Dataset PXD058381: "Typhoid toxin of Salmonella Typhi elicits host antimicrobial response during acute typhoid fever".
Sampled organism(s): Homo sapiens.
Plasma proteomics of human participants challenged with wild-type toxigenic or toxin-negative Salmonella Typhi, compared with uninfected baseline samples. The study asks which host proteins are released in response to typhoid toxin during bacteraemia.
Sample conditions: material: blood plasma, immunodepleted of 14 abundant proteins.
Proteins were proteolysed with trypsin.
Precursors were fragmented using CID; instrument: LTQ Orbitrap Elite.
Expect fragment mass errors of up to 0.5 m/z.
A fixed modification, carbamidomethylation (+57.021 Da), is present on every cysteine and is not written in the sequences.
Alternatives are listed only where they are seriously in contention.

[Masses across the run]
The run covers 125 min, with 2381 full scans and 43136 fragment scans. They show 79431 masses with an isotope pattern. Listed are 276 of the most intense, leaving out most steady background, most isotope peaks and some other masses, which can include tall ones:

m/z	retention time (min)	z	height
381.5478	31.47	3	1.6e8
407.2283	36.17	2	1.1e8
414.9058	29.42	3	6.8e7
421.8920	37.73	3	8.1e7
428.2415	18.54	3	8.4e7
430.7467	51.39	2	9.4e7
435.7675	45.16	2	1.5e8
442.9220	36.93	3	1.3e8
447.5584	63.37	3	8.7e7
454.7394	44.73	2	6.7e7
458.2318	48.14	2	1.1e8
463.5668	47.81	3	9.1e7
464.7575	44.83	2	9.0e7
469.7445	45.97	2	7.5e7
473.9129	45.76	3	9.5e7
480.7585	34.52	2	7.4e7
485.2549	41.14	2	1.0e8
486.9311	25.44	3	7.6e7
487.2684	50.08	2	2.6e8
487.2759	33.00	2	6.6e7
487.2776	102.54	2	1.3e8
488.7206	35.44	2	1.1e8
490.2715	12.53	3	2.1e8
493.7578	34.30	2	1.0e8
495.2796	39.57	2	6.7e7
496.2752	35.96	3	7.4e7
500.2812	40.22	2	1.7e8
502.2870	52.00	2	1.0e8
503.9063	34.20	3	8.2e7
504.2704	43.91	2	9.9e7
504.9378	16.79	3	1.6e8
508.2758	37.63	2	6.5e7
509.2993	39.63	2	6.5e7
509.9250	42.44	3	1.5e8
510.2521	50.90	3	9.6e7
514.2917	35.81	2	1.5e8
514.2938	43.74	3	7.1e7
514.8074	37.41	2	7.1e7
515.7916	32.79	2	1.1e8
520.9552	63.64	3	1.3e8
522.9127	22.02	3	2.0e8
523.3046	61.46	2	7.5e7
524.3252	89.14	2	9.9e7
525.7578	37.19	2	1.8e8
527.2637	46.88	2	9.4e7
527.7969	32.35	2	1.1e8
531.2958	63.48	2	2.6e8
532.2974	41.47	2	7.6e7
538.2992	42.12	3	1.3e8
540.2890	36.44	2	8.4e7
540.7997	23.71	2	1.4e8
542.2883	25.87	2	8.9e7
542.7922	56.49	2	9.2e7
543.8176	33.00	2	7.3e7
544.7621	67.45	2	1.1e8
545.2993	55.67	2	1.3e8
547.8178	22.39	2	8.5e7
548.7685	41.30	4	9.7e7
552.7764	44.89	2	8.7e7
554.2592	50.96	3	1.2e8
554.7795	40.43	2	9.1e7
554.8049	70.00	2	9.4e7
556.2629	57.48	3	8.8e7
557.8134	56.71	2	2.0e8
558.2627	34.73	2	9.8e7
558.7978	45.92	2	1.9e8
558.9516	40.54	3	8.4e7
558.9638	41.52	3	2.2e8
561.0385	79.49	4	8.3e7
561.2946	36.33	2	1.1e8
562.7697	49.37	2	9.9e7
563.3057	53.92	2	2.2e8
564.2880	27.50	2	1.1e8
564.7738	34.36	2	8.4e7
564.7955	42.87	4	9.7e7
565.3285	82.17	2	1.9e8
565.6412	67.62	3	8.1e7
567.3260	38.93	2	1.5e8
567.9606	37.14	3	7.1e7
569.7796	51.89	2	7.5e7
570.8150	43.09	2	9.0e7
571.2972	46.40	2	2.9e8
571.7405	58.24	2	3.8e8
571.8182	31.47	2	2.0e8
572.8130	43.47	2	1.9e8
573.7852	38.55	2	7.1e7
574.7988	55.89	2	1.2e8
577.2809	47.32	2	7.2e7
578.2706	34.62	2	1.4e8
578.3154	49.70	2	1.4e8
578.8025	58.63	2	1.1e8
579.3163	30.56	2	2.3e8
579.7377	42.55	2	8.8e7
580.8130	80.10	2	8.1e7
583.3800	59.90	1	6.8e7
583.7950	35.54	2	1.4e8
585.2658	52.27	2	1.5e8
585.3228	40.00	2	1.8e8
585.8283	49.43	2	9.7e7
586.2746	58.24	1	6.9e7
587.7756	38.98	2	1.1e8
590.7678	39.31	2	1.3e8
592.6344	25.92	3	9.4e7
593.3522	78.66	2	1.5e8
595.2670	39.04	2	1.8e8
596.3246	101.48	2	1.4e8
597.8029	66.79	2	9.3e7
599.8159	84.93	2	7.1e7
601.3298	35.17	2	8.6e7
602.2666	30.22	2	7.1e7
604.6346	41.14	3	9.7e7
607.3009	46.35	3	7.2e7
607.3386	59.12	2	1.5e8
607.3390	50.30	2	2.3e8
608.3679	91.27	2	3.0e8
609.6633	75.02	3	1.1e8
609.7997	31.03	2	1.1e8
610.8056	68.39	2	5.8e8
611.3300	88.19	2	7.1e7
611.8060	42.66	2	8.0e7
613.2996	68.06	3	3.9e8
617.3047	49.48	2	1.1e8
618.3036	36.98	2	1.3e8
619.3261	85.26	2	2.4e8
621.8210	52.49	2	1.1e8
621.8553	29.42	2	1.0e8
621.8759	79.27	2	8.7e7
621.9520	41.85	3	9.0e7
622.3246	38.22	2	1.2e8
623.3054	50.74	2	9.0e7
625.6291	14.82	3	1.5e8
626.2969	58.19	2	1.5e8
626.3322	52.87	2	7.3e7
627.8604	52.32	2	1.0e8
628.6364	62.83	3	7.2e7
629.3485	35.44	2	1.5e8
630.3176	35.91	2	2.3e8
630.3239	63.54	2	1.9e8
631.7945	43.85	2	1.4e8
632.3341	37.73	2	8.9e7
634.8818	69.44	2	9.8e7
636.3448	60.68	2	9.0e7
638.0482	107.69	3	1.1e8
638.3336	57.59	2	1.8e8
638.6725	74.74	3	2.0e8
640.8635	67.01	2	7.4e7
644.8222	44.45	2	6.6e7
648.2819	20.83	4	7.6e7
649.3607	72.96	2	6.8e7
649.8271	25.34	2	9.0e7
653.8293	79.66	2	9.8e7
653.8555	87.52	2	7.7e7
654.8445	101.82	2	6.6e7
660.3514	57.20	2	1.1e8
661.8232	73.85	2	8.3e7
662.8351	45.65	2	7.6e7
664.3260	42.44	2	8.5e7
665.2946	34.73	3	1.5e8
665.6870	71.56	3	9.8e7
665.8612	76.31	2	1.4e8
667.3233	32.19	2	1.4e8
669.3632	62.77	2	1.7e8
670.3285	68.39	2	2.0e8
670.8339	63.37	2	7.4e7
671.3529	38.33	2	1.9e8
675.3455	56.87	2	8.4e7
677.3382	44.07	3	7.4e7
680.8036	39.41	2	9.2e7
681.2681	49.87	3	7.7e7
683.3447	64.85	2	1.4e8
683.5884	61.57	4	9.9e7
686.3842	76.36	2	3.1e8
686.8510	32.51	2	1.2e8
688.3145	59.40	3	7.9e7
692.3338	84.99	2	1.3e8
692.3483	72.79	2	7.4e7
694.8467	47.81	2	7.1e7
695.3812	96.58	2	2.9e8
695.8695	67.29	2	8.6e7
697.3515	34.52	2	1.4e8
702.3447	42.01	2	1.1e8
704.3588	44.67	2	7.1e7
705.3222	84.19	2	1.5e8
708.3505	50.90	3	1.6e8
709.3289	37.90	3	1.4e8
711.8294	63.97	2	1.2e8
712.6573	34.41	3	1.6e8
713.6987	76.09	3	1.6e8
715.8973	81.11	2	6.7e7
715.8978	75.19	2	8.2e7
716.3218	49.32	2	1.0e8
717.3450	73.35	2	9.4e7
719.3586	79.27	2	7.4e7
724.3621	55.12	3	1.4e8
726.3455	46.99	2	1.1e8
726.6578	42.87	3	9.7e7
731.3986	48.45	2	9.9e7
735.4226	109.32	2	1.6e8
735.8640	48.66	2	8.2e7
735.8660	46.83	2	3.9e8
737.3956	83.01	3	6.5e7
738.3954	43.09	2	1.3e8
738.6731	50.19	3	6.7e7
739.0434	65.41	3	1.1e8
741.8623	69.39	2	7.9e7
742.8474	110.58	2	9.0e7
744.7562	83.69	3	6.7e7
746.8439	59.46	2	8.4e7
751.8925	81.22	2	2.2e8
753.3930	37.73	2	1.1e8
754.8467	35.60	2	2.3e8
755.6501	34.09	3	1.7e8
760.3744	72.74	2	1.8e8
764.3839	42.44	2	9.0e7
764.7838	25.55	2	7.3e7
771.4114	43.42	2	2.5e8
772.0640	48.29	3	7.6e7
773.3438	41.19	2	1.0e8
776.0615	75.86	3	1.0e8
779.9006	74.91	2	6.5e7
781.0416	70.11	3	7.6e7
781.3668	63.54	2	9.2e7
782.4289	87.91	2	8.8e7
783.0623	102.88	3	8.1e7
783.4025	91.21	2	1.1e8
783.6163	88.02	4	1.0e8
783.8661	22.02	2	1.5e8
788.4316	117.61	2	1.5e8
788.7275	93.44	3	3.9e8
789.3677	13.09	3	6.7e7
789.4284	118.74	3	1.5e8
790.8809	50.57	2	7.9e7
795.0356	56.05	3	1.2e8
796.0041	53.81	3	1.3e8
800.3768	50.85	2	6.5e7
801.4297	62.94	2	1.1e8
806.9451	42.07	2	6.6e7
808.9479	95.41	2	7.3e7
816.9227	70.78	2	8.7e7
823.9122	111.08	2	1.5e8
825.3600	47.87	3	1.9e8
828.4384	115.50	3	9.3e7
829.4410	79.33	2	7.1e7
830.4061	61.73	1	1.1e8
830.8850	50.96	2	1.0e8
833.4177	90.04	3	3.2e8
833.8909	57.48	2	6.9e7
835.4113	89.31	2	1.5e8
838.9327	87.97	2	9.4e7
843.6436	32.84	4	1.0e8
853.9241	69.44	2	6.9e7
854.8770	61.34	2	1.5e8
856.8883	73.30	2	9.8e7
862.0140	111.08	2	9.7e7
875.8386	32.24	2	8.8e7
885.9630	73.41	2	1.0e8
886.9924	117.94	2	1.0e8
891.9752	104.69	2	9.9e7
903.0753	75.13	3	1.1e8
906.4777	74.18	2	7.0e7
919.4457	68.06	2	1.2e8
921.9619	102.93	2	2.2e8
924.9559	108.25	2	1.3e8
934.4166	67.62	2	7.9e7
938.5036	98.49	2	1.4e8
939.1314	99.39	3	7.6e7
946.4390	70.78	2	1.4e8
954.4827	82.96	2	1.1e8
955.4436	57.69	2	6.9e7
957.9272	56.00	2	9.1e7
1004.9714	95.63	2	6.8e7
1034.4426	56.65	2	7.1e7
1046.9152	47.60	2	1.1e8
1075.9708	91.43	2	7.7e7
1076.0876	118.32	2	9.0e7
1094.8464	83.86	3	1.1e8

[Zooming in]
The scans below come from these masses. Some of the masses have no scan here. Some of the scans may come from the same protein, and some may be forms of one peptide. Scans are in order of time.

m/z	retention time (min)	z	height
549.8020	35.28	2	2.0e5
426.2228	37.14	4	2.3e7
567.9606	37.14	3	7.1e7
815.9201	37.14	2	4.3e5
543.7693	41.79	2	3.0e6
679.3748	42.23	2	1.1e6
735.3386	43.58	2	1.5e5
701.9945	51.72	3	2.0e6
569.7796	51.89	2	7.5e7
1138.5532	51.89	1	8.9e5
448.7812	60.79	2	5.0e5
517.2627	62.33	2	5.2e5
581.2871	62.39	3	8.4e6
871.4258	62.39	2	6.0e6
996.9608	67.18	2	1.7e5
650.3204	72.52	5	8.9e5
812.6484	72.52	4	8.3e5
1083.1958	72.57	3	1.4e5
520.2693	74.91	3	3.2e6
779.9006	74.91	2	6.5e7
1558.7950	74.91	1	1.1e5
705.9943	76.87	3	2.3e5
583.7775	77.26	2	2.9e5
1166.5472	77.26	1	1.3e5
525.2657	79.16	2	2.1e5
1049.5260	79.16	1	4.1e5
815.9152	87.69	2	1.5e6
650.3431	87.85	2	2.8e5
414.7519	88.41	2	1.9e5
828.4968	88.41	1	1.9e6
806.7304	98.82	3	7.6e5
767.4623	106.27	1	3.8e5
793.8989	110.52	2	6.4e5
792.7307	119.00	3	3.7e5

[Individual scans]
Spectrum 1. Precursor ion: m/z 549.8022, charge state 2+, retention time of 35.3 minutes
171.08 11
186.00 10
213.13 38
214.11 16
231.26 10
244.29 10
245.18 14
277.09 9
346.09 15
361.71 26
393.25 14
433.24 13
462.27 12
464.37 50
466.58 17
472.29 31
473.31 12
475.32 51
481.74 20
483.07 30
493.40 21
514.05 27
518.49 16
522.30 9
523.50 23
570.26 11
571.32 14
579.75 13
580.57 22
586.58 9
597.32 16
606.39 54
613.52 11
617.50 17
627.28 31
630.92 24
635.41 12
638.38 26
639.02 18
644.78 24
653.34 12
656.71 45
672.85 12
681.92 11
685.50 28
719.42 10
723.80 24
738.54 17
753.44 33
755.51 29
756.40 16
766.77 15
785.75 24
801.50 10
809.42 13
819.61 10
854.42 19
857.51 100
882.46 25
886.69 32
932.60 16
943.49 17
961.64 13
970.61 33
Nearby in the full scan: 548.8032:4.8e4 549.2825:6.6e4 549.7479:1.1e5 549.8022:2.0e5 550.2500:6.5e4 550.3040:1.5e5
Best match: KITEVALMGH [almost certain]
Source protein: Apolipoprotein B-100 (APOB, P04114)
What each peak is: 213.13 y2; 472.29 b4; 473.31 b4 13C; 571.32 b5; 627.28 y6; 738.54 b7-NH3 or y7-H2O; 755.51 b7; 857.51 y8; 886.69 b8; 943.49 b9; 970.61 y9

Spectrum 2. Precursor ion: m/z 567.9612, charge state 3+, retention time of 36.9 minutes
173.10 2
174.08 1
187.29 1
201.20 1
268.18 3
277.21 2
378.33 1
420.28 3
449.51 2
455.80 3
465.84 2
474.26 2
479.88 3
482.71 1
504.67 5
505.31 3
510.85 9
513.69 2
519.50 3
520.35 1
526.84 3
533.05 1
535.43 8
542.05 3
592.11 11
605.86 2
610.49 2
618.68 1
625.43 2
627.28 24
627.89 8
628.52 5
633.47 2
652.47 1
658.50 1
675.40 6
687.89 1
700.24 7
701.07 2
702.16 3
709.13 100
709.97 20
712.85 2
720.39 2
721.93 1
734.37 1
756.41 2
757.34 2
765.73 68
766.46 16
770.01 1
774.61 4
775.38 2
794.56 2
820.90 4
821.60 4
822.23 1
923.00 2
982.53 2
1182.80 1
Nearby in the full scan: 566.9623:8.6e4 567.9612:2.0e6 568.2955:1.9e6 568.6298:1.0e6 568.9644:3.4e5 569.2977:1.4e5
Best match: ATLYALSHAVNNYHK [almost certain]
Source protein: Apolipoprotein B-100 (APOB, P04114)
What each peak is: 173.10 b2; 268.18 b3-H2O; 420.28 b8-H2O++; 455.80 b9-H2O++; 510.85 y13+++; 535.43 y9++; 592.11 y10++; 627.28 y11++; 675.40 y5; 709.13 y12++; 757.34 y6-NH3; 765.73 y13++

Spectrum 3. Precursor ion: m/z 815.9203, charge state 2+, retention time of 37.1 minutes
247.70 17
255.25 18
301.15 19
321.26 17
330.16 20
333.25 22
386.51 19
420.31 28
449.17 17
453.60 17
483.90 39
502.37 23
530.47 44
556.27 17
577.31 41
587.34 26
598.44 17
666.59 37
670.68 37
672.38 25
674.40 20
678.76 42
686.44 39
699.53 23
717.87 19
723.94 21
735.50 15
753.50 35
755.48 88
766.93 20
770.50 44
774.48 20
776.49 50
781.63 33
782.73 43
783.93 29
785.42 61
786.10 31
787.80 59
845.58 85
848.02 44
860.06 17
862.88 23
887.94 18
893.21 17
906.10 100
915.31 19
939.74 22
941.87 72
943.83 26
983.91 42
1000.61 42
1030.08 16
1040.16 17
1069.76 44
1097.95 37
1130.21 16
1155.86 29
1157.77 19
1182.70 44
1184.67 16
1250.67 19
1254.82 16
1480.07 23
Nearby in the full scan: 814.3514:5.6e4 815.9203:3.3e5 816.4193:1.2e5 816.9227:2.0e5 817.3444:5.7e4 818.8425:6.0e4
Best match: TLYALSHAVNNYHK [about even]
Source protein: Apolipoprotein B-100 (APOB, P04114), if the peptide is right
What each peak is: 449.17 b4; 674.40 b12++; 774.48 y6; 845.58 y7; 1069.76 y9; 1182.70 y10; 1184.67 b11

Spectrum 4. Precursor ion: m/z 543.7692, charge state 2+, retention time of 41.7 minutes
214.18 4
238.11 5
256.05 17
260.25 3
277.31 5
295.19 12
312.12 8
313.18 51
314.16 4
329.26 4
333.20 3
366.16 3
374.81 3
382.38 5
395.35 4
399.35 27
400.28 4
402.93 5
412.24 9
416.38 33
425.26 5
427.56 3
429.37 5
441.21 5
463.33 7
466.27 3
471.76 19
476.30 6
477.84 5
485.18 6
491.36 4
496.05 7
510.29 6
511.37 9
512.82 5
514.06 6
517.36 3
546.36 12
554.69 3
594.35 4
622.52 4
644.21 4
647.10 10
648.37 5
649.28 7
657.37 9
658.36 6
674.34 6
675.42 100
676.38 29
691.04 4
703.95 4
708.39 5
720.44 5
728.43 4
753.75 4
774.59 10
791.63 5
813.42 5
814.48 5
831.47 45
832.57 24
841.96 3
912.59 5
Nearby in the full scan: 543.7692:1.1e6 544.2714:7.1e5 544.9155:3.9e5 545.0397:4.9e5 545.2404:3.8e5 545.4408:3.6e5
Best match: (+27.99)-VQGVEFSHR [highly likely]
Source protein: Apolipoprotein B-100 (APOB, P04114)
What each peak is: 238.11 b2-H2O; 256.05 b2; 295.19 b3-H2O or y2-NH3; 312.12 y2; 313.18 b3; 399.35 y3; 400.28 y3 13C; 412.24 b4; 416.38 y7++; 546.36 y4; 657.37 y5-H2O; 675.42 y5; 676.38 y5 13C; 774.59 y6; 813.42 y7-H2O; 814.48 y7-NH3; 831.47 y7; 832.57 y7 13C; 912.59 b8

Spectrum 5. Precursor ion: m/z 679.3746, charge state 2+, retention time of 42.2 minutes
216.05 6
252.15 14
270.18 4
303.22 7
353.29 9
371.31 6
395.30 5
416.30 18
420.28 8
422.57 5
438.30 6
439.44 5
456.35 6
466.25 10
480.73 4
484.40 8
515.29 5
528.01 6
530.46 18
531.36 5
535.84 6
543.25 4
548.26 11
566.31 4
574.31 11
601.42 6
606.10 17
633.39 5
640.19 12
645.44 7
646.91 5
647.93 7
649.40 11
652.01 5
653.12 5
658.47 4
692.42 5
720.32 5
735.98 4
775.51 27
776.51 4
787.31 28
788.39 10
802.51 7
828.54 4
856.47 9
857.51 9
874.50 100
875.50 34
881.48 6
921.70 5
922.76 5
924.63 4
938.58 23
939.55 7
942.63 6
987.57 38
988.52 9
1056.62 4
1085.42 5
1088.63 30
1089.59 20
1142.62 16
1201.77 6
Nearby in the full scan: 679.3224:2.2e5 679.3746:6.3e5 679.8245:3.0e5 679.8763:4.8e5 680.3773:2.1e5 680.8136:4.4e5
Best match: (+27.99)-KLTISEQNIQR [highly likely]
Source protein: Apolipoprotein B-100 (APOB, P04114)
What each peak is: 252.15 b2-H2O; 270.18 b2; 303.22 y2; 353.29 b3-H2O; 371.31 b3; 416.30 y3; 456.35 a4; 466.25 b4-H2O; 484.40 b4; 530.46 y4; 531.36 y4 13C; 601.42 y10++; 658.47 y5; 787.31 y6; 788.39 y6 13C; 828.54 b7; 856.47 y7-H2O; 874.50 y7; 875.50 y7 13C; 924.63 b8-H2O; 942.63 b8; 987.57 y8; 988.52 y8 13C; 1088.63 y9; 1089.59 y9 13C; 1201.77 y10

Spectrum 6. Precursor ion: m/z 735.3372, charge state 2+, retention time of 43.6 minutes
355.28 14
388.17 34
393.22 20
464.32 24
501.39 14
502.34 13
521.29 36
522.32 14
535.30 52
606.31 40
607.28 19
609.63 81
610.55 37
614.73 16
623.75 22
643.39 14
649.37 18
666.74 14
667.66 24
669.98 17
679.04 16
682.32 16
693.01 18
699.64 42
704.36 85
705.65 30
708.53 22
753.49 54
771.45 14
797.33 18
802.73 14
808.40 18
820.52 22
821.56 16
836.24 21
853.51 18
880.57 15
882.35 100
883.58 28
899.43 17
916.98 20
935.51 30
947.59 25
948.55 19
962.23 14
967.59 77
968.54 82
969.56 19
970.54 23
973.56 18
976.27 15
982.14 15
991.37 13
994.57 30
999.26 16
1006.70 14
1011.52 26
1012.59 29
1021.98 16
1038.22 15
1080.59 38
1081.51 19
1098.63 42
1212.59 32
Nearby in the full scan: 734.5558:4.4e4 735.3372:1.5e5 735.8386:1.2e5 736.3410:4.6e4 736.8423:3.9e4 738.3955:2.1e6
Best match: (+27.99)-TKNSEEFAAAMSR [highly likely]
Source protein: Apolipoprotein B-100 (APOB, P04114)
What each peak is: 355.28 b3-NH3; 393.22 y3; 464.32 y4; 535.30 y5; 606.31 y6; 607.28 y6 13C; 753.49 y7; 882.35 y8; 935.51 b8; 1011.52 y9; 1098.63 y10; 1212.59 y11

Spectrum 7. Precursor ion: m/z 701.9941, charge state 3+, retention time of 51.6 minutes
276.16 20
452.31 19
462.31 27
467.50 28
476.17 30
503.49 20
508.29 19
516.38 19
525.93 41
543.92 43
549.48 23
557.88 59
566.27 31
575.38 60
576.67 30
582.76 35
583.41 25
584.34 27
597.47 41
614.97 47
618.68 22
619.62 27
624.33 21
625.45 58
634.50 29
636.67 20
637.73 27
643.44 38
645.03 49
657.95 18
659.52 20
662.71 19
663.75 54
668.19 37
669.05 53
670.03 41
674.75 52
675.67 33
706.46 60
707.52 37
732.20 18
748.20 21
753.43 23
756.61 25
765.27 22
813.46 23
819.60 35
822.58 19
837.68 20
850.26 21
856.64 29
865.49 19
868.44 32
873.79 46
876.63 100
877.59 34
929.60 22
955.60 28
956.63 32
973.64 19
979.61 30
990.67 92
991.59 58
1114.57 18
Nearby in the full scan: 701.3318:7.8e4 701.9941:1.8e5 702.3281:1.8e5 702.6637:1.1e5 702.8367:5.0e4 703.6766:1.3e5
Best match: DDKHEQDM(+15.99)VNGIMLSVEK [almost certain]
Source protein: Apolipoprotein B-100 (APOB, P04114)
What each peak is: 276.16 y2; 462.31 y4; 508.29 b8++; 557.88 b9++; 575.38 y5; 582.76 y15+++; 614.97 b10++; 625.45 b5 or y16+++; 634.50 b11-H2O++; 643.44 b11++; 706.46 y6; 753.43 b6; 756.61 b13-H2O++; 819.60 y7; 856.64 b15-H2O++; 865.49 b15++; 868.44 b7; 873.79 y15++; 876.63 y8; 877.59 y8 13C; 973.64 y9-NH3; 979.61 b17++; 990.67 y9; 991.59 y9 13C; 1114.57 b9

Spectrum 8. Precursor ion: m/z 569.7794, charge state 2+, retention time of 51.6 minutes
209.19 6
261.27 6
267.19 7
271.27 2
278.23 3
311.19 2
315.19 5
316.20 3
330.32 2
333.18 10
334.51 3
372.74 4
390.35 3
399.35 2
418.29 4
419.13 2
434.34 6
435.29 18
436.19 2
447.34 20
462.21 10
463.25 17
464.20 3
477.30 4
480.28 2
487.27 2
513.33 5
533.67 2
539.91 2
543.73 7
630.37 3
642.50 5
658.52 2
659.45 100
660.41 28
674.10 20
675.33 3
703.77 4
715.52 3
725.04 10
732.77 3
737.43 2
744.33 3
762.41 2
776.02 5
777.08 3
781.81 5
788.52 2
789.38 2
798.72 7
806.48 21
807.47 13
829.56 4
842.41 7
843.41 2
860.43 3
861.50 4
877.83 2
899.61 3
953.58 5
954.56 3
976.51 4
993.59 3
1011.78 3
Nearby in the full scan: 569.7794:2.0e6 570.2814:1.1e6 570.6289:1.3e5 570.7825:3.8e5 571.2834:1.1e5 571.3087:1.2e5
Best match: QGFFPDSVNK [almost certain]
Source protein: Apolipoprotein B-100 (APOB, P04114)
What each peak is: 261.27 y2; 315.19 b3-H2O; 333.18 b3; 447.34 y4; 462.21 b4-H2O; 463.25 b4-NH3; 464.20 b4-NH3 13C; 477.30 y8++; 480.28 b4; 659.45 y6; 660.41 y6 13C; 762.41 b7-NH3; 788.52 y7-H2O; 806.48 y7; 807.47 y7 13C; 860.43 b8-H2O; 861.50 b8-NH3; 953.58 y8; 954.56 y8 13C; 993.59 y9-NH3

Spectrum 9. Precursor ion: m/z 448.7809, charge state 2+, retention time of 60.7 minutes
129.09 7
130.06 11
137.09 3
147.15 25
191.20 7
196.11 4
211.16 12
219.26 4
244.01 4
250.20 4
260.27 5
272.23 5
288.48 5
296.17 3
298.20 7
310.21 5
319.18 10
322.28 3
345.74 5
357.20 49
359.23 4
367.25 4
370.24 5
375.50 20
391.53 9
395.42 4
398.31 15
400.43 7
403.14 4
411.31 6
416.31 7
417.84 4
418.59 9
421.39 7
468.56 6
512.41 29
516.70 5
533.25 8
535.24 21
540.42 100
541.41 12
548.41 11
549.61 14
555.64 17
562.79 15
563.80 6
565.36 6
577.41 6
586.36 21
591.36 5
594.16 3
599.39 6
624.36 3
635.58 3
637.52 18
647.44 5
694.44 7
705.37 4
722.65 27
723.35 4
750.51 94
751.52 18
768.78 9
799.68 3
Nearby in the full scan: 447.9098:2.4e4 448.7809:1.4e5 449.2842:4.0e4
Best match: (+27.99)-LRLEPLK [more likely than not]
Source protein: Apolipoprotein B-100 (APOB, P04114), if the peptide is right
What each peak is: 130.06 y1-NH3; 147.15 y1; 260.27 y2; 298.20 b2; 357.20 y3; 411.31 b3; 512.41 a4; 540.42 b4; 541.41 b4 13C; 599.39 y5; 637.52 b5; 750.51 b6; 751.52 b6 13C

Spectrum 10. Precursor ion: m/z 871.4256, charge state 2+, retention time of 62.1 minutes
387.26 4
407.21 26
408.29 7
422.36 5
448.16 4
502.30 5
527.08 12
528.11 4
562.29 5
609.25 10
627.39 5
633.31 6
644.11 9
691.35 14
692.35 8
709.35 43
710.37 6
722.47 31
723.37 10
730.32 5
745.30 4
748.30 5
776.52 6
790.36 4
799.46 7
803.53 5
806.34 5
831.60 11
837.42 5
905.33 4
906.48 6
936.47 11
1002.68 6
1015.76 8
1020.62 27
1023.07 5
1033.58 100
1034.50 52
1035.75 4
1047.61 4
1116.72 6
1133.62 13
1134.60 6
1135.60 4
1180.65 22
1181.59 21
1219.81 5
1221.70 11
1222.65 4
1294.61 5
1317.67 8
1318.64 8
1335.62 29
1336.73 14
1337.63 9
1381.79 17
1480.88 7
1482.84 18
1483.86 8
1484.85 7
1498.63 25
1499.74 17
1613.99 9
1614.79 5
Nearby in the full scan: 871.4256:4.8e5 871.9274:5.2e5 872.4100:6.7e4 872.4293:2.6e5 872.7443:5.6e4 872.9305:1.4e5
Best match: KMTSNFPVDLSDYPK [almost certain]
Source protein: Apolipoprotein B-100 (APOB, P04114)
What each peak is: 407.21 y3; 408.29 y3 13C; 448.16 b4; 562.29 b5; 609.25 y5; 691.35 b6-H2O or y12++; 709.35 b6; 710.37 b6 13C; 722.47 y6; 723.37 y6 13C; 806.34 b7; 837.42 y7; 905.33 b8; 936.47 y8; 1002.68 b9-H2O; 1020.62 b9; 1033.58 y9; 1034.50 y9 13C; 1116.72 b10-NH3; 1133.62 b10; 1134.60 b10 13C; 1180.65 y10; 1294.61 y11; 1317.67 b12-H2O; 1335.62 b12; 1336.73 b12 13C; 1381.79 y12; 1480.88 b13-H2O; 1482.84 y13; 1483.86 y13 13C; 1498.63 b13; 1499.74 b13 13C; 1613.99 y14

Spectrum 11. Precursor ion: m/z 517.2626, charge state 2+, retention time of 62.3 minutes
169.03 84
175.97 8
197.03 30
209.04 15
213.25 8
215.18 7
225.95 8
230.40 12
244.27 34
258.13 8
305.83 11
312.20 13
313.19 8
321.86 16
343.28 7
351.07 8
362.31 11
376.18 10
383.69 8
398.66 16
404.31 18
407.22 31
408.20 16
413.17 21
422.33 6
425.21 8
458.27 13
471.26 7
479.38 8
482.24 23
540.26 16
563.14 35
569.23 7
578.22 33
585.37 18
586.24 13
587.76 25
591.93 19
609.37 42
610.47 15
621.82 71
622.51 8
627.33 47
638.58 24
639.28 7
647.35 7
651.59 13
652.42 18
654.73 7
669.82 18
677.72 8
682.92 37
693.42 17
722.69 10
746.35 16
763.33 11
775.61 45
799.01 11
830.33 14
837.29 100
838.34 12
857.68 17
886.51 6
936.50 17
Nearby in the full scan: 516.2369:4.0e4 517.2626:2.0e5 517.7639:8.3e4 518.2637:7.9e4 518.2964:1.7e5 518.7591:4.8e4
Compared with scan 10, the neutral mass is about 708.33 Da lighter. The peaks in common include scan 10's y3, y5, y7 and y8. Moved by the same mass: that scan's b8 to 197.03 (b2 here), b9 to 312.20 (b3 here), b10 to 425.21 (b4 here), b12 to 627.33 (b6 here).
Best match: PVDLSDYPK [almost certain]
Source protein: Apolipoprotein B-100 (APOB, P04114)
What each peak is: 169.03 a2; 197.03 b2; 244.27 y2; 312.20 b3; 407.22 y3; 425.21 b4; 609.37 y5; 610.47 y5 13C; 627.33 b6; 837.29 y7; 838.34 y7 13C; 936.50 y8

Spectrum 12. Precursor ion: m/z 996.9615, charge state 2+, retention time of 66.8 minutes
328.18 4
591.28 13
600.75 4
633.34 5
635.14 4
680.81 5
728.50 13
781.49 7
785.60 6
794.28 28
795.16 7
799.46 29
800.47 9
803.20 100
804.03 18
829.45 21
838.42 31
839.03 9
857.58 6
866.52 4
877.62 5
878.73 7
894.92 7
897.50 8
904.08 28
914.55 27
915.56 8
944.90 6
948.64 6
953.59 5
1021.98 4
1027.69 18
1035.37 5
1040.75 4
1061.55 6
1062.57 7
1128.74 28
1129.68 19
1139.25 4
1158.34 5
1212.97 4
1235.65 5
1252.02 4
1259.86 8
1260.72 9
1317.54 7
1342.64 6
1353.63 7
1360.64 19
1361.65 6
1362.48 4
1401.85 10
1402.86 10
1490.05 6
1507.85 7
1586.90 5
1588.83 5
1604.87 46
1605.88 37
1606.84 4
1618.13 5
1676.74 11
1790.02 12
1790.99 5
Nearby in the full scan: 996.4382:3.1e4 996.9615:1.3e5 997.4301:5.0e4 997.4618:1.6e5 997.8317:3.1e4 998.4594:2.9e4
Best match: SVMAPFTMTIDAHTNGN(+0.98)GK [more likely than not]; SVMAPFTMTIDAHTN(+0.98)GNGK [less likely]
Same sequence; the site is what is uncertain.
Source protein: Apolipoprotein B-100 (APOB, P04114)
What each peak is (best match): 591.28 y6; 633.34 b6; 728.50 y7; 781.49 y8-H2O; 794.28 y15-H2O++; 799.46 y8; 800.47 y8 13C; 803.20 y15++; 897.50 y9-NH3; 904.08 y17++; 914.55 y9; 915.56 y9 13C; 948.64 b9-H2O; 953.59 y18++; 1027.69 y10; 1061.55 b10-H2O; 1128.74 y11; 1129.68 y11 13C; 1259.86 y12; 1342.64 y13-H2O; 1360.64 y13; 1361.65 y13 13C; 1507.85 y14; 1586.90 y15-H2O; 1604.87 y15; 1605.88 y15 13C; 1618.13 b15; 1790.02 b17; 1790.99 b17 13C

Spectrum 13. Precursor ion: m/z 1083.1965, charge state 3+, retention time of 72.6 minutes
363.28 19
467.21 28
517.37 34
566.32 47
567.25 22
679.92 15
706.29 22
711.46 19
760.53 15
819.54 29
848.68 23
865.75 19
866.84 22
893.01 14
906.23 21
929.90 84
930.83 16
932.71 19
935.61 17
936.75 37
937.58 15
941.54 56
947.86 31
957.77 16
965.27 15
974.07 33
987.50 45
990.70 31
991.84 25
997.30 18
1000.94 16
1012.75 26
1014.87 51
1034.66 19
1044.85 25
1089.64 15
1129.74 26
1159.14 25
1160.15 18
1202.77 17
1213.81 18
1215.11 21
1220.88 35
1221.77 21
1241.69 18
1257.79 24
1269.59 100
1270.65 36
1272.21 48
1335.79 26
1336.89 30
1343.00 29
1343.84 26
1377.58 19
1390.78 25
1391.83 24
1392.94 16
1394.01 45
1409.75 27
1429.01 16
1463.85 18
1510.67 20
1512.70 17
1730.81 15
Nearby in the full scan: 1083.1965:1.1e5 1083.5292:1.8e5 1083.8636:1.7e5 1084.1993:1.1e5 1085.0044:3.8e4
Compared with scan 7, the neutral mass is about 1143.61 Da heavier. Shared peaks include scan 7's y6, y7 and y9. Moved by the same mass, divided by the ion's charge: that scan's b9++ to 1129.74 (b19++ here), b11++ to 1215.11 (b21++ here).
Best match: VLVDHFGYTKDDKHEQDMVNGIMLSVEK [almost certain]
Source protein: Apolipoprotein B-100 (APOB, P04114)
What each peak is: 706.29 y6; 711.46 b6; 819.54 y7; 865.75 y15++; 893.01 b15++; 929.90 y16++ or b24+++; 941.54 y24+++; 990.70 y9; 1012.75 y26+++; 1014.87 b17++; 1044.85 y18++; 1089.64 y10; 1129.74 b19++; 1159.14 y20++; 1202.77 y11-H2O; 1215.11 b21++; 1220.88 y11; 1221.77 y11 13C; 1257.79 b11-H2O; 1269.59 y22++; 1335.79 y12; 1336.89 b23++; 1343.00 y23++; 1390.78 b12; 1391.83 b12 13C; 1394.01 b24++; 1463.85 y13

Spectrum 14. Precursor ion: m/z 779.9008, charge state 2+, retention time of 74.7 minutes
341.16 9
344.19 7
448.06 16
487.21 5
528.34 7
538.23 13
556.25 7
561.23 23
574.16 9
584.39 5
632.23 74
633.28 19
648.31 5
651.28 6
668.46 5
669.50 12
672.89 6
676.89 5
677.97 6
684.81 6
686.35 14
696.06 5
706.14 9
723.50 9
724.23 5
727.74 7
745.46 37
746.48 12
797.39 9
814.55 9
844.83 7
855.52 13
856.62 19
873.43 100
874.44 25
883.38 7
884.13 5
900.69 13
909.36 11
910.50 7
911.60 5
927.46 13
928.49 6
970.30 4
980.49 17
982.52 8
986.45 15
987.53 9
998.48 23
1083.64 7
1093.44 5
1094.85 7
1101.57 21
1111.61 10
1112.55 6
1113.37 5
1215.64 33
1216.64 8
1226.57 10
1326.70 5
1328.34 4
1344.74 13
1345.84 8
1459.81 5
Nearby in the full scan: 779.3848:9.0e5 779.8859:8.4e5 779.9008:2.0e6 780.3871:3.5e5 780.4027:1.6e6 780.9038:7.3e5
Best match: ITENDIQIALDDAK [almost certain]
Source protein: Apolipoprotein B-100 (APOB, P04114)
What each peak is: 344.19 b3; 448.06 y4; 556.25 b5-NH3; 561.23 y5; 632.23 y6; 633.28 y6 13C; 668.46 b6-H2O; 672.89 y12++; 686.35 b6; 723.50 y13++; 745.46 y7; 746.48 y7 13C; 797.39 b7-NH3; 855.52 y8-H2O; 873.43 y8; 874.44 y8 13C; 909.36 b8-H2O; 927.46 b8; 928.49 b8 13C; 980.49 b9-H2O; 986.45 y9; 987.53 y9 13C; 998.48 b9; 1101.57 y10; 1111.61 b10; 1112.55 b10 13C; 1215.64 y11; 1216.64 y11 13C; 1226.57 b11; 1326.70 y12-H2O; 1344.74 y12; 1345.84 y12 13C

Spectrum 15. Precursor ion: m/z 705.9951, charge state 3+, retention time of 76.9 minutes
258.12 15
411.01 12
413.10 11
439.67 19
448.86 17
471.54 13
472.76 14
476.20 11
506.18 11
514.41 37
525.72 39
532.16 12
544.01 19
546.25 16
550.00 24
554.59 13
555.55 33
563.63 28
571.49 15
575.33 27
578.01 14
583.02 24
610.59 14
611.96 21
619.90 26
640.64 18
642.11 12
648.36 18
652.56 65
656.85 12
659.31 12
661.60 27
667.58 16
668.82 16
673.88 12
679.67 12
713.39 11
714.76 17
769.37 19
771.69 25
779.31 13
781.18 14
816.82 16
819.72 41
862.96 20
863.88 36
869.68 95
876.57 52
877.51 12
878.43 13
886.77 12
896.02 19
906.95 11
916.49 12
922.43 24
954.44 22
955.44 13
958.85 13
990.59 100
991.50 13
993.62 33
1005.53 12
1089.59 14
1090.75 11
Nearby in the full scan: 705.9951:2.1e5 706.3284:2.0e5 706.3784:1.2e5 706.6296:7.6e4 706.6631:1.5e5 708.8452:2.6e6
Best match: (+27.99)-DDKHEQDMVNGIMLSVEK [less likely]
Source protein: Apolipoprotein B-100 (APOB, P04114), if the peptide is right
What each peak is: 448.86 b7++; 506.18 b4-H2O; 514.41 b8++; 575.33 y5; 611.96 b10-H2O++; 771.69 b13++; 781.18 b6; 819.72 y7; 876.57 y8; 877.51 y8 13C; 878.43 b7-H2O; 990.59 y9; 991.50 y9 13C; 1089.59 y10; 1090.75 y10 13C

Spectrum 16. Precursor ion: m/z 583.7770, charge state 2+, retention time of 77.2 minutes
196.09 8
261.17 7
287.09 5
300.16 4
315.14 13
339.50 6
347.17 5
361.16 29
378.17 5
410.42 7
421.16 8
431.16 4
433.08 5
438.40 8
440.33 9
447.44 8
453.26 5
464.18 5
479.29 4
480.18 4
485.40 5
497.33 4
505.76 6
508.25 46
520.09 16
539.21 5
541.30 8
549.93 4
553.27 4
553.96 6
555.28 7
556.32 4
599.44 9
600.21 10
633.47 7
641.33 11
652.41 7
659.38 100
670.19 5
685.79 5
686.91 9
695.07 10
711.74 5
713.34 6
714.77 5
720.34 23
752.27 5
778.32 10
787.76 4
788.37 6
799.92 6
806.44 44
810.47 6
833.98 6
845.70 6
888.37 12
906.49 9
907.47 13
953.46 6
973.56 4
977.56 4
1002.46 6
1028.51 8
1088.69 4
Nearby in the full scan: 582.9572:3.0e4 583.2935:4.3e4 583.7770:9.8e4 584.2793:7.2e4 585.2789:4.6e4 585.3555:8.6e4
Against scan 8, the neutral mass is about 28.00 Da heavier. The peaks in common include that scan's y2, y6, y7 and y8. Moved by the same mass: scan 8's b3 to 361.16, b4 to 508.25.
Best match: (+27.99)-QGFFPDSVNK [highly likely]
Source protein: Apolipoprotein B-100 (APOB, P04114)
What each peak is: 196.09 b2-H2O; 261.17 y2; 361.16 b3; 480.18 a4; 505.76 y9++; 508.25 b4; 641.33 y6-H2O; 659.38 y6; 720.34 b6; 788.37 y7-H2O; 806.44 y7; 888.37 b8-H2O; 906.49 b8; 953.46 y8; 1002.46 b9-H2O

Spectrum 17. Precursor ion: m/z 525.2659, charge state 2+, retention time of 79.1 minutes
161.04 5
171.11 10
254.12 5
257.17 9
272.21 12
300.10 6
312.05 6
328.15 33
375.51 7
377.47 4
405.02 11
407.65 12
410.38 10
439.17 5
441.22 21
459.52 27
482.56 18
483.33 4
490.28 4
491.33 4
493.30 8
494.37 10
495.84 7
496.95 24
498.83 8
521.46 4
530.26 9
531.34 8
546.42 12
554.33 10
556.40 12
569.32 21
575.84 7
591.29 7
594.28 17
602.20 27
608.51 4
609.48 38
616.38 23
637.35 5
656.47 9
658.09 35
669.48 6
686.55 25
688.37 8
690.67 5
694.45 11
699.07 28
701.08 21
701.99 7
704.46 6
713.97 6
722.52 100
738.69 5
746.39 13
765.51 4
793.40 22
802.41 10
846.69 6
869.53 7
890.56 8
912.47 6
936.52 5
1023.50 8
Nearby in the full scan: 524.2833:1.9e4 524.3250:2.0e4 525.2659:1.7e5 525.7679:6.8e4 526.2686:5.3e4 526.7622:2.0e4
Best match: (+27.99)-NNALDFVTK [highly likely]
Source protein: Apolipoprotein B-100 (APOB, P04114)
What each peak is: 257.17 b2; 300.10 a3; 328.15 b3; 441.22 b4; 494.37 y4; 556.40 b5; 591.29 y5-H2O; 609.48 y5; 704.46 y6-H2O; 722.52 y6; 793.40 y7; 802.41 b7; 890.56 y8-NH3

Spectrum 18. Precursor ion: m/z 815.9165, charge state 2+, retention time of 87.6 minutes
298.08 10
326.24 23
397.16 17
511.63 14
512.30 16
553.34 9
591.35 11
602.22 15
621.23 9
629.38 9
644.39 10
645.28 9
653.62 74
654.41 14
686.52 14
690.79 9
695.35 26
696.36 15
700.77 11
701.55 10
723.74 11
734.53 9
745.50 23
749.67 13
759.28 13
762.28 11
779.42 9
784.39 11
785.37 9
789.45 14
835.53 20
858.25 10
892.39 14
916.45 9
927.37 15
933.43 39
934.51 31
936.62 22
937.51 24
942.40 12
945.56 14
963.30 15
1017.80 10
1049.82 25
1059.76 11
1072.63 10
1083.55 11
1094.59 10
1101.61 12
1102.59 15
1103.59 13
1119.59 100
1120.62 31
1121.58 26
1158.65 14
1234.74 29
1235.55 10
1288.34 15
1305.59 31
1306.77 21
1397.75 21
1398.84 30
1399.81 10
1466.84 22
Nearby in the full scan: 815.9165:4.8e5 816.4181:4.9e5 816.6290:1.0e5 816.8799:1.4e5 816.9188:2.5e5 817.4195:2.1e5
Best match: (+27.99)-LALWGEHTGQLYSK [more likely than not]
Source protein: Apolipoprotein B-100 (APOB, P04114), if the peptide is right
What each peak is: 298.08 a3; 326.24 b3; 397.16 y3; 512.30 b4; 653.62 y11++; 695.35 y6; 696.36 y6 13C; 745.50 y13++; 779.42 y7-NH3; 835.53 b7; 916.45 y8-NH3; 933.43 y8; 936.62 b8; 1101.61 y10-H2O; 1102.59 y10-NH3; 1119.59 y10; 1120.62 y10 13C; 1234.74 b11; 1235.55 b11 13C; 1305.59 y11; 1306.77 y11 13C; 1397.75 b12; 1466.84 b13-H2O

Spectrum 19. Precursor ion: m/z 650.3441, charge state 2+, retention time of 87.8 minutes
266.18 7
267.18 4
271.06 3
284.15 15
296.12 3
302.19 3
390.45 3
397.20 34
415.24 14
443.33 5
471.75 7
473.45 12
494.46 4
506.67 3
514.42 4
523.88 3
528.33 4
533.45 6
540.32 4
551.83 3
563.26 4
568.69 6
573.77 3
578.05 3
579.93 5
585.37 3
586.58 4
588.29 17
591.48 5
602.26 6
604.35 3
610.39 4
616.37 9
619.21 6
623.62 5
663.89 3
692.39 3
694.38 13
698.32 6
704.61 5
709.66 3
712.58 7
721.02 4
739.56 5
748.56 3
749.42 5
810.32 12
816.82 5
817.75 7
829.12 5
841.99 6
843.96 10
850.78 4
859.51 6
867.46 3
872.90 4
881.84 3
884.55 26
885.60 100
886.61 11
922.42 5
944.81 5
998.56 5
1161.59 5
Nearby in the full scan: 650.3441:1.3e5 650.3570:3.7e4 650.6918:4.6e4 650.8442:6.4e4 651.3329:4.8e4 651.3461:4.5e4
Best match: (+27.99)-SVSLPSLDPASAK [less likely]
Source protein: Apolipoprotein B-100 (APOB, P04114), if the peptide is right
What each peak is: 284.15 b3-H2O; 302.19 b3; 397.20 b4-H2O; 415.24 b4; 473.45 y5; 494.46 b5-H2O; 588.29 y6; 694.38 b7-H2O; 712.58 b7; 867.46 y9-H2O; 885.60 y9; 886.61 y9 13C; 998.56 y10

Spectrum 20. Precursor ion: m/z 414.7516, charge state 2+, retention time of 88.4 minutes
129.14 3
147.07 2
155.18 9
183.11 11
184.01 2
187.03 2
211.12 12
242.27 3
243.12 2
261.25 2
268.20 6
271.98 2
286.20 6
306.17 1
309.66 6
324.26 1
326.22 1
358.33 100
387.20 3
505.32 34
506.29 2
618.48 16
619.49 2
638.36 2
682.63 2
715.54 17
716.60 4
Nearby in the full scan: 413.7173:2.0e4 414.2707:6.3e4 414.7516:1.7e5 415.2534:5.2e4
Best match: IPLPFGGK [almost certain]
Source protein: Apolipoprotein B-100 (APOB, P04114)
What each peak is: 129.14 y1-H2O; 147.07 y1; 183.11 a2; 211.12 b2; 261.25 y3; 309.66 y6++; 324.26 b3; 358.33 y7++; 505.32 y5; 506.29 y5 13C; 618.48 y6; 619.49 y6 13C; 682.63 b7; 715.54 y7; 716.60 y7 13C

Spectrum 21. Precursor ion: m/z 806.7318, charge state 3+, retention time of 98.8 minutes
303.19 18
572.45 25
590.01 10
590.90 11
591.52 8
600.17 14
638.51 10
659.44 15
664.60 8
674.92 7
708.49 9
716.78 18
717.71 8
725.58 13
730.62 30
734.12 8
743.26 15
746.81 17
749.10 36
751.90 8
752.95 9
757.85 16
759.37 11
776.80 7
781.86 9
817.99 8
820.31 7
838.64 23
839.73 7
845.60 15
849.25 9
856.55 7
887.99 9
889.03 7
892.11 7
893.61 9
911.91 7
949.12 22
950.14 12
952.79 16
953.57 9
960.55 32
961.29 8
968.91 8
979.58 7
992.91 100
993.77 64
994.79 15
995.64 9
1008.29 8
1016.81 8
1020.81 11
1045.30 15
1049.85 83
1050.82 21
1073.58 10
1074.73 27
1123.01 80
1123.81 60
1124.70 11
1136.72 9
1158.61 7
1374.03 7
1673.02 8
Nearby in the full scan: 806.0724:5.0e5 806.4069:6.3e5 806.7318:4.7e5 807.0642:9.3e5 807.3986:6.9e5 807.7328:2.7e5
Best match: (+27.99)-DKDQEVLLQTFLDDASPGDKR [more likely than not]
Source protein: Apolipoprotein B-100 (APOB, P04114), if the peptide is right
What each peak is: 303.19 y2; 572.45 y5; 590.90 b10-H2O++; 600.17 b10++; 659.44 y6; 664.60 b11-H2O++; 716.78 y19+++ or y13-H2O++; 725.58 y13++; 730.62 y7; 749.10 b20+++; 759.37 y20+++; 781.86 y14++; 838.64 y15++; 845.60 y8; 856.55 b7; 887.99 y16++; 952.79 y17++; 960.55 y9; 1016.81 y18++; 1049.85 b19-H2O++; 1073.58 y10; 1123.01 b20++

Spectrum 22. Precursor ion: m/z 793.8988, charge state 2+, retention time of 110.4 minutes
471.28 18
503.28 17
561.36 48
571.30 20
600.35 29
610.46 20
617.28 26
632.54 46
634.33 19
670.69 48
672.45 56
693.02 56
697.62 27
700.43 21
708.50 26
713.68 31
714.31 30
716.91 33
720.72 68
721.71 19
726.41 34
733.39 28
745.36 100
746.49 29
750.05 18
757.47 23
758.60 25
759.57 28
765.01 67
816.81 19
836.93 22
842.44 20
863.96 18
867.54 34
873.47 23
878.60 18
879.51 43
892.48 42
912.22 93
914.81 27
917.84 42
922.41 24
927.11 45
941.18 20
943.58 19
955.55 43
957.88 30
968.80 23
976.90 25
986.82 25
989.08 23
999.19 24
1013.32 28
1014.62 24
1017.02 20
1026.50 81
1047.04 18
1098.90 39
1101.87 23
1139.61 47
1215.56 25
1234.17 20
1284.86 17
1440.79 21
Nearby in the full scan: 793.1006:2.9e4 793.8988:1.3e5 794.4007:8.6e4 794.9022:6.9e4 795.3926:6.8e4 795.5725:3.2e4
Compared with scan 14, the neutral mass is about 28.00 Da heavier. Shared peaks include scan 14's y5, y6, y7, y8 and y11. Shifted by that mass: that scan's b6 to 714.31, b8 to 955.55, b9 to 1026.50, b10 to 1139.61.
Best match: (+27.99)-ITENDIQIALDDAK [more likely than not]
Source protein: Apolipoprotein B-100 (APOB, P04114), if the peptide is right
What each peak is: 561.36 y5; 632.54 y6; 714.31 b6; 745.36 y7; 746.49 y7 13C; 842.44 b7; 873.47 y8; 955.55 b8; 1026.50 b9; 1139.61 b10; 1215.56 y11; 1440.79 b13

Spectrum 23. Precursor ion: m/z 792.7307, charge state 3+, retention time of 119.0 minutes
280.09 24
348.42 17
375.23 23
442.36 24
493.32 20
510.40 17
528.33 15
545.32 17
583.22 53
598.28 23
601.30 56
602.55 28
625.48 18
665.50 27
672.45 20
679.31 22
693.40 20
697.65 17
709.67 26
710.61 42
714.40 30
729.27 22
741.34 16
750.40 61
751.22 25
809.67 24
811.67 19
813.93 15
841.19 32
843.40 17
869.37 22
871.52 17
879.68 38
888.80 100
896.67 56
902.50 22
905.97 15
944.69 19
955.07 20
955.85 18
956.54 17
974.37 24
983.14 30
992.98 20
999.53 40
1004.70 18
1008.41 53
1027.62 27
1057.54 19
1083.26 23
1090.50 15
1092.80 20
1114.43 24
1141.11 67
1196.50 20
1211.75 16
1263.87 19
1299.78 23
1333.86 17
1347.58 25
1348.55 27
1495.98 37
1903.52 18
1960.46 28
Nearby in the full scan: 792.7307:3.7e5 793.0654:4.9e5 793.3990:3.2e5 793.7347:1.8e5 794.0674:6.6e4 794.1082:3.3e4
Best match: (+27.99)-CSLLVLENELNAELGLSGASMK [less likely]; CS(+27.99)LLVLENELNAELGLSGASMK [less likely]
Same sequence; the site is what is uncertain.
Source protein: Apolipoprotein B-100 (APOB, P04114), if the peptide is right
What each peak is (best match): 493.32 y5; 583.22 b5-H2O; 601.30 b5; 693.40 y7; 710.61 y14++; 714.40 b6; 750.40 y8; 751.22 y8 13C; 813.93 b14++; 843.40 b7; 879.68 y17-H2O++; 888.80 y17++

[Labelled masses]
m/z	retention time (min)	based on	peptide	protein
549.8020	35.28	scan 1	KITEVALMGH	APOB
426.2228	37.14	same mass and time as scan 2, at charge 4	ATLYALSHAVNNYHK	APOB
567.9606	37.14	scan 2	ATLYALSHAVNNYHK	APOB
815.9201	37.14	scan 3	TLYALSHAVNNYHK (only a guess)	APOB, if the peptide is right
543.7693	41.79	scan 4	(+27.99)-VQGVEFSHR	APOB
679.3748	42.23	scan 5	(+27.99)-KLTISEQNIQR	APOB
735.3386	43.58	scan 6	(+27.99)-TKNSEEFAAAMSR	APOB
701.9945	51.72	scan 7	DDKHEQDM(+15.99)VNGIMLSVEK	APOB
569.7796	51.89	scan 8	QGFFPDSVNK	APOB
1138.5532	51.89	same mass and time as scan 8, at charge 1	QGFFPDSVNK	APOB
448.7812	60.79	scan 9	(+27.99)-LRLEPLK (uncertain)	APOB, if the peptide is right
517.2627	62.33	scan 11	PVDLSDYPK	APOB
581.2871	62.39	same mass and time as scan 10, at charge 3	KMTSNFPVDLSDYPK	APOB
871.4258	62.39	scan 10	KMTSNFPVDLSDYPK	APOB
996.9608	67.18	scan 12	SVMAPFTMTIDAHTNGN(+0.98)GK (site uncertain)	APOB
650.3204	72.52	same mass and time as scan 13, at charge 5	VLVDHFGYTKDDKHEQDMVNGIMLSVEK	APOB
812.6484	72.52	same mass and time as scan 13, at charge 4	VLVDHFGYTKDDKHEQDMVNGIMLSVEK	APOB
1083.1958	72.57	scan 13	VLVDHFGYTKDDKHEQDMVNGIMLSVEK	APOB
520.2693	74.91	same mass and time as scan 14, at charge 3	ITENDIQIALDDAK	APOB
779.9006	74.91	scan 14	ITENDIQIALDDAK	APOB
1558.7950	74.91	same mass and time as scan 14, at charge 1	ITENDIQIALDDAK	APOB
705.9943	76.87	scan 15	(+27.99)-DDKHEQDMVNGIMLSVEK (only a guess)	APOB, if the peptide is right
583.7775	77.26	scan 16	(+27.99)-QGFFPDSVNK	APOB
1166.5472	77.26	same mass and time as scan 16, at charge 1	(+27.99)-QGFFPDSVNK	APOB
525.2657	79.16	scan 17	(+27.99)-NNALDFVTK	APOB
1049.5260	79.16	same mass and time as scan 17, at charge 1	(+27.99)-NNALDFVTK	APOB
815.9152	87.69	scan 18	(+27.99)-LALWGEHTGQLYSK (uncertain)	APOB, if the peptide is right
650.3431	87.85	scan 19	(+27.99)-SVSLPSLDPASAK (only a guess)	APOB, if the peptide is right
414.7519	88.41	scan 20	IPLPFGGK	APOB
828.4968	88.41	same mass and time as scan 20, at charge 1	IPLPFGGK	APOB
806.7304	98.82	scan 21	(+27.99)-DKDQEVLLQTFLDDASPGDKR (uncertain)	APOB, if the peptide is right
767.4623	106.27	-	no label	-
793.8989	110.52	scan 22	(+27.99)-ITENDIQIALDDAK (uncertain)	APOB, if the peptide is right
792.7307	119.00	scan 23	(+27.99)-CSLLVLENELNAELGLSGASMK (only a guess)	APOB, if the peptide is right

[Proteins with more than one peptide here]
- Scans 1, 2, 4, 5, 6, 7, 8, 10, 11, 12, 13, 14, 16, 17 and 20: 14 peptides of Apolipoprotein B-100 (APOB, P04114). These scans cover residues 116-128, 334-344, 440-454, 708-717, 733-760, 1100-1109, 1188-1202, 1298-1305, 1859-1867, 1898-1916, 2151-2164 and 3213-3221 of its 4563 residues. Scans 3, 9, 15, 18, 19, 21, 22 and 23 may belong here too.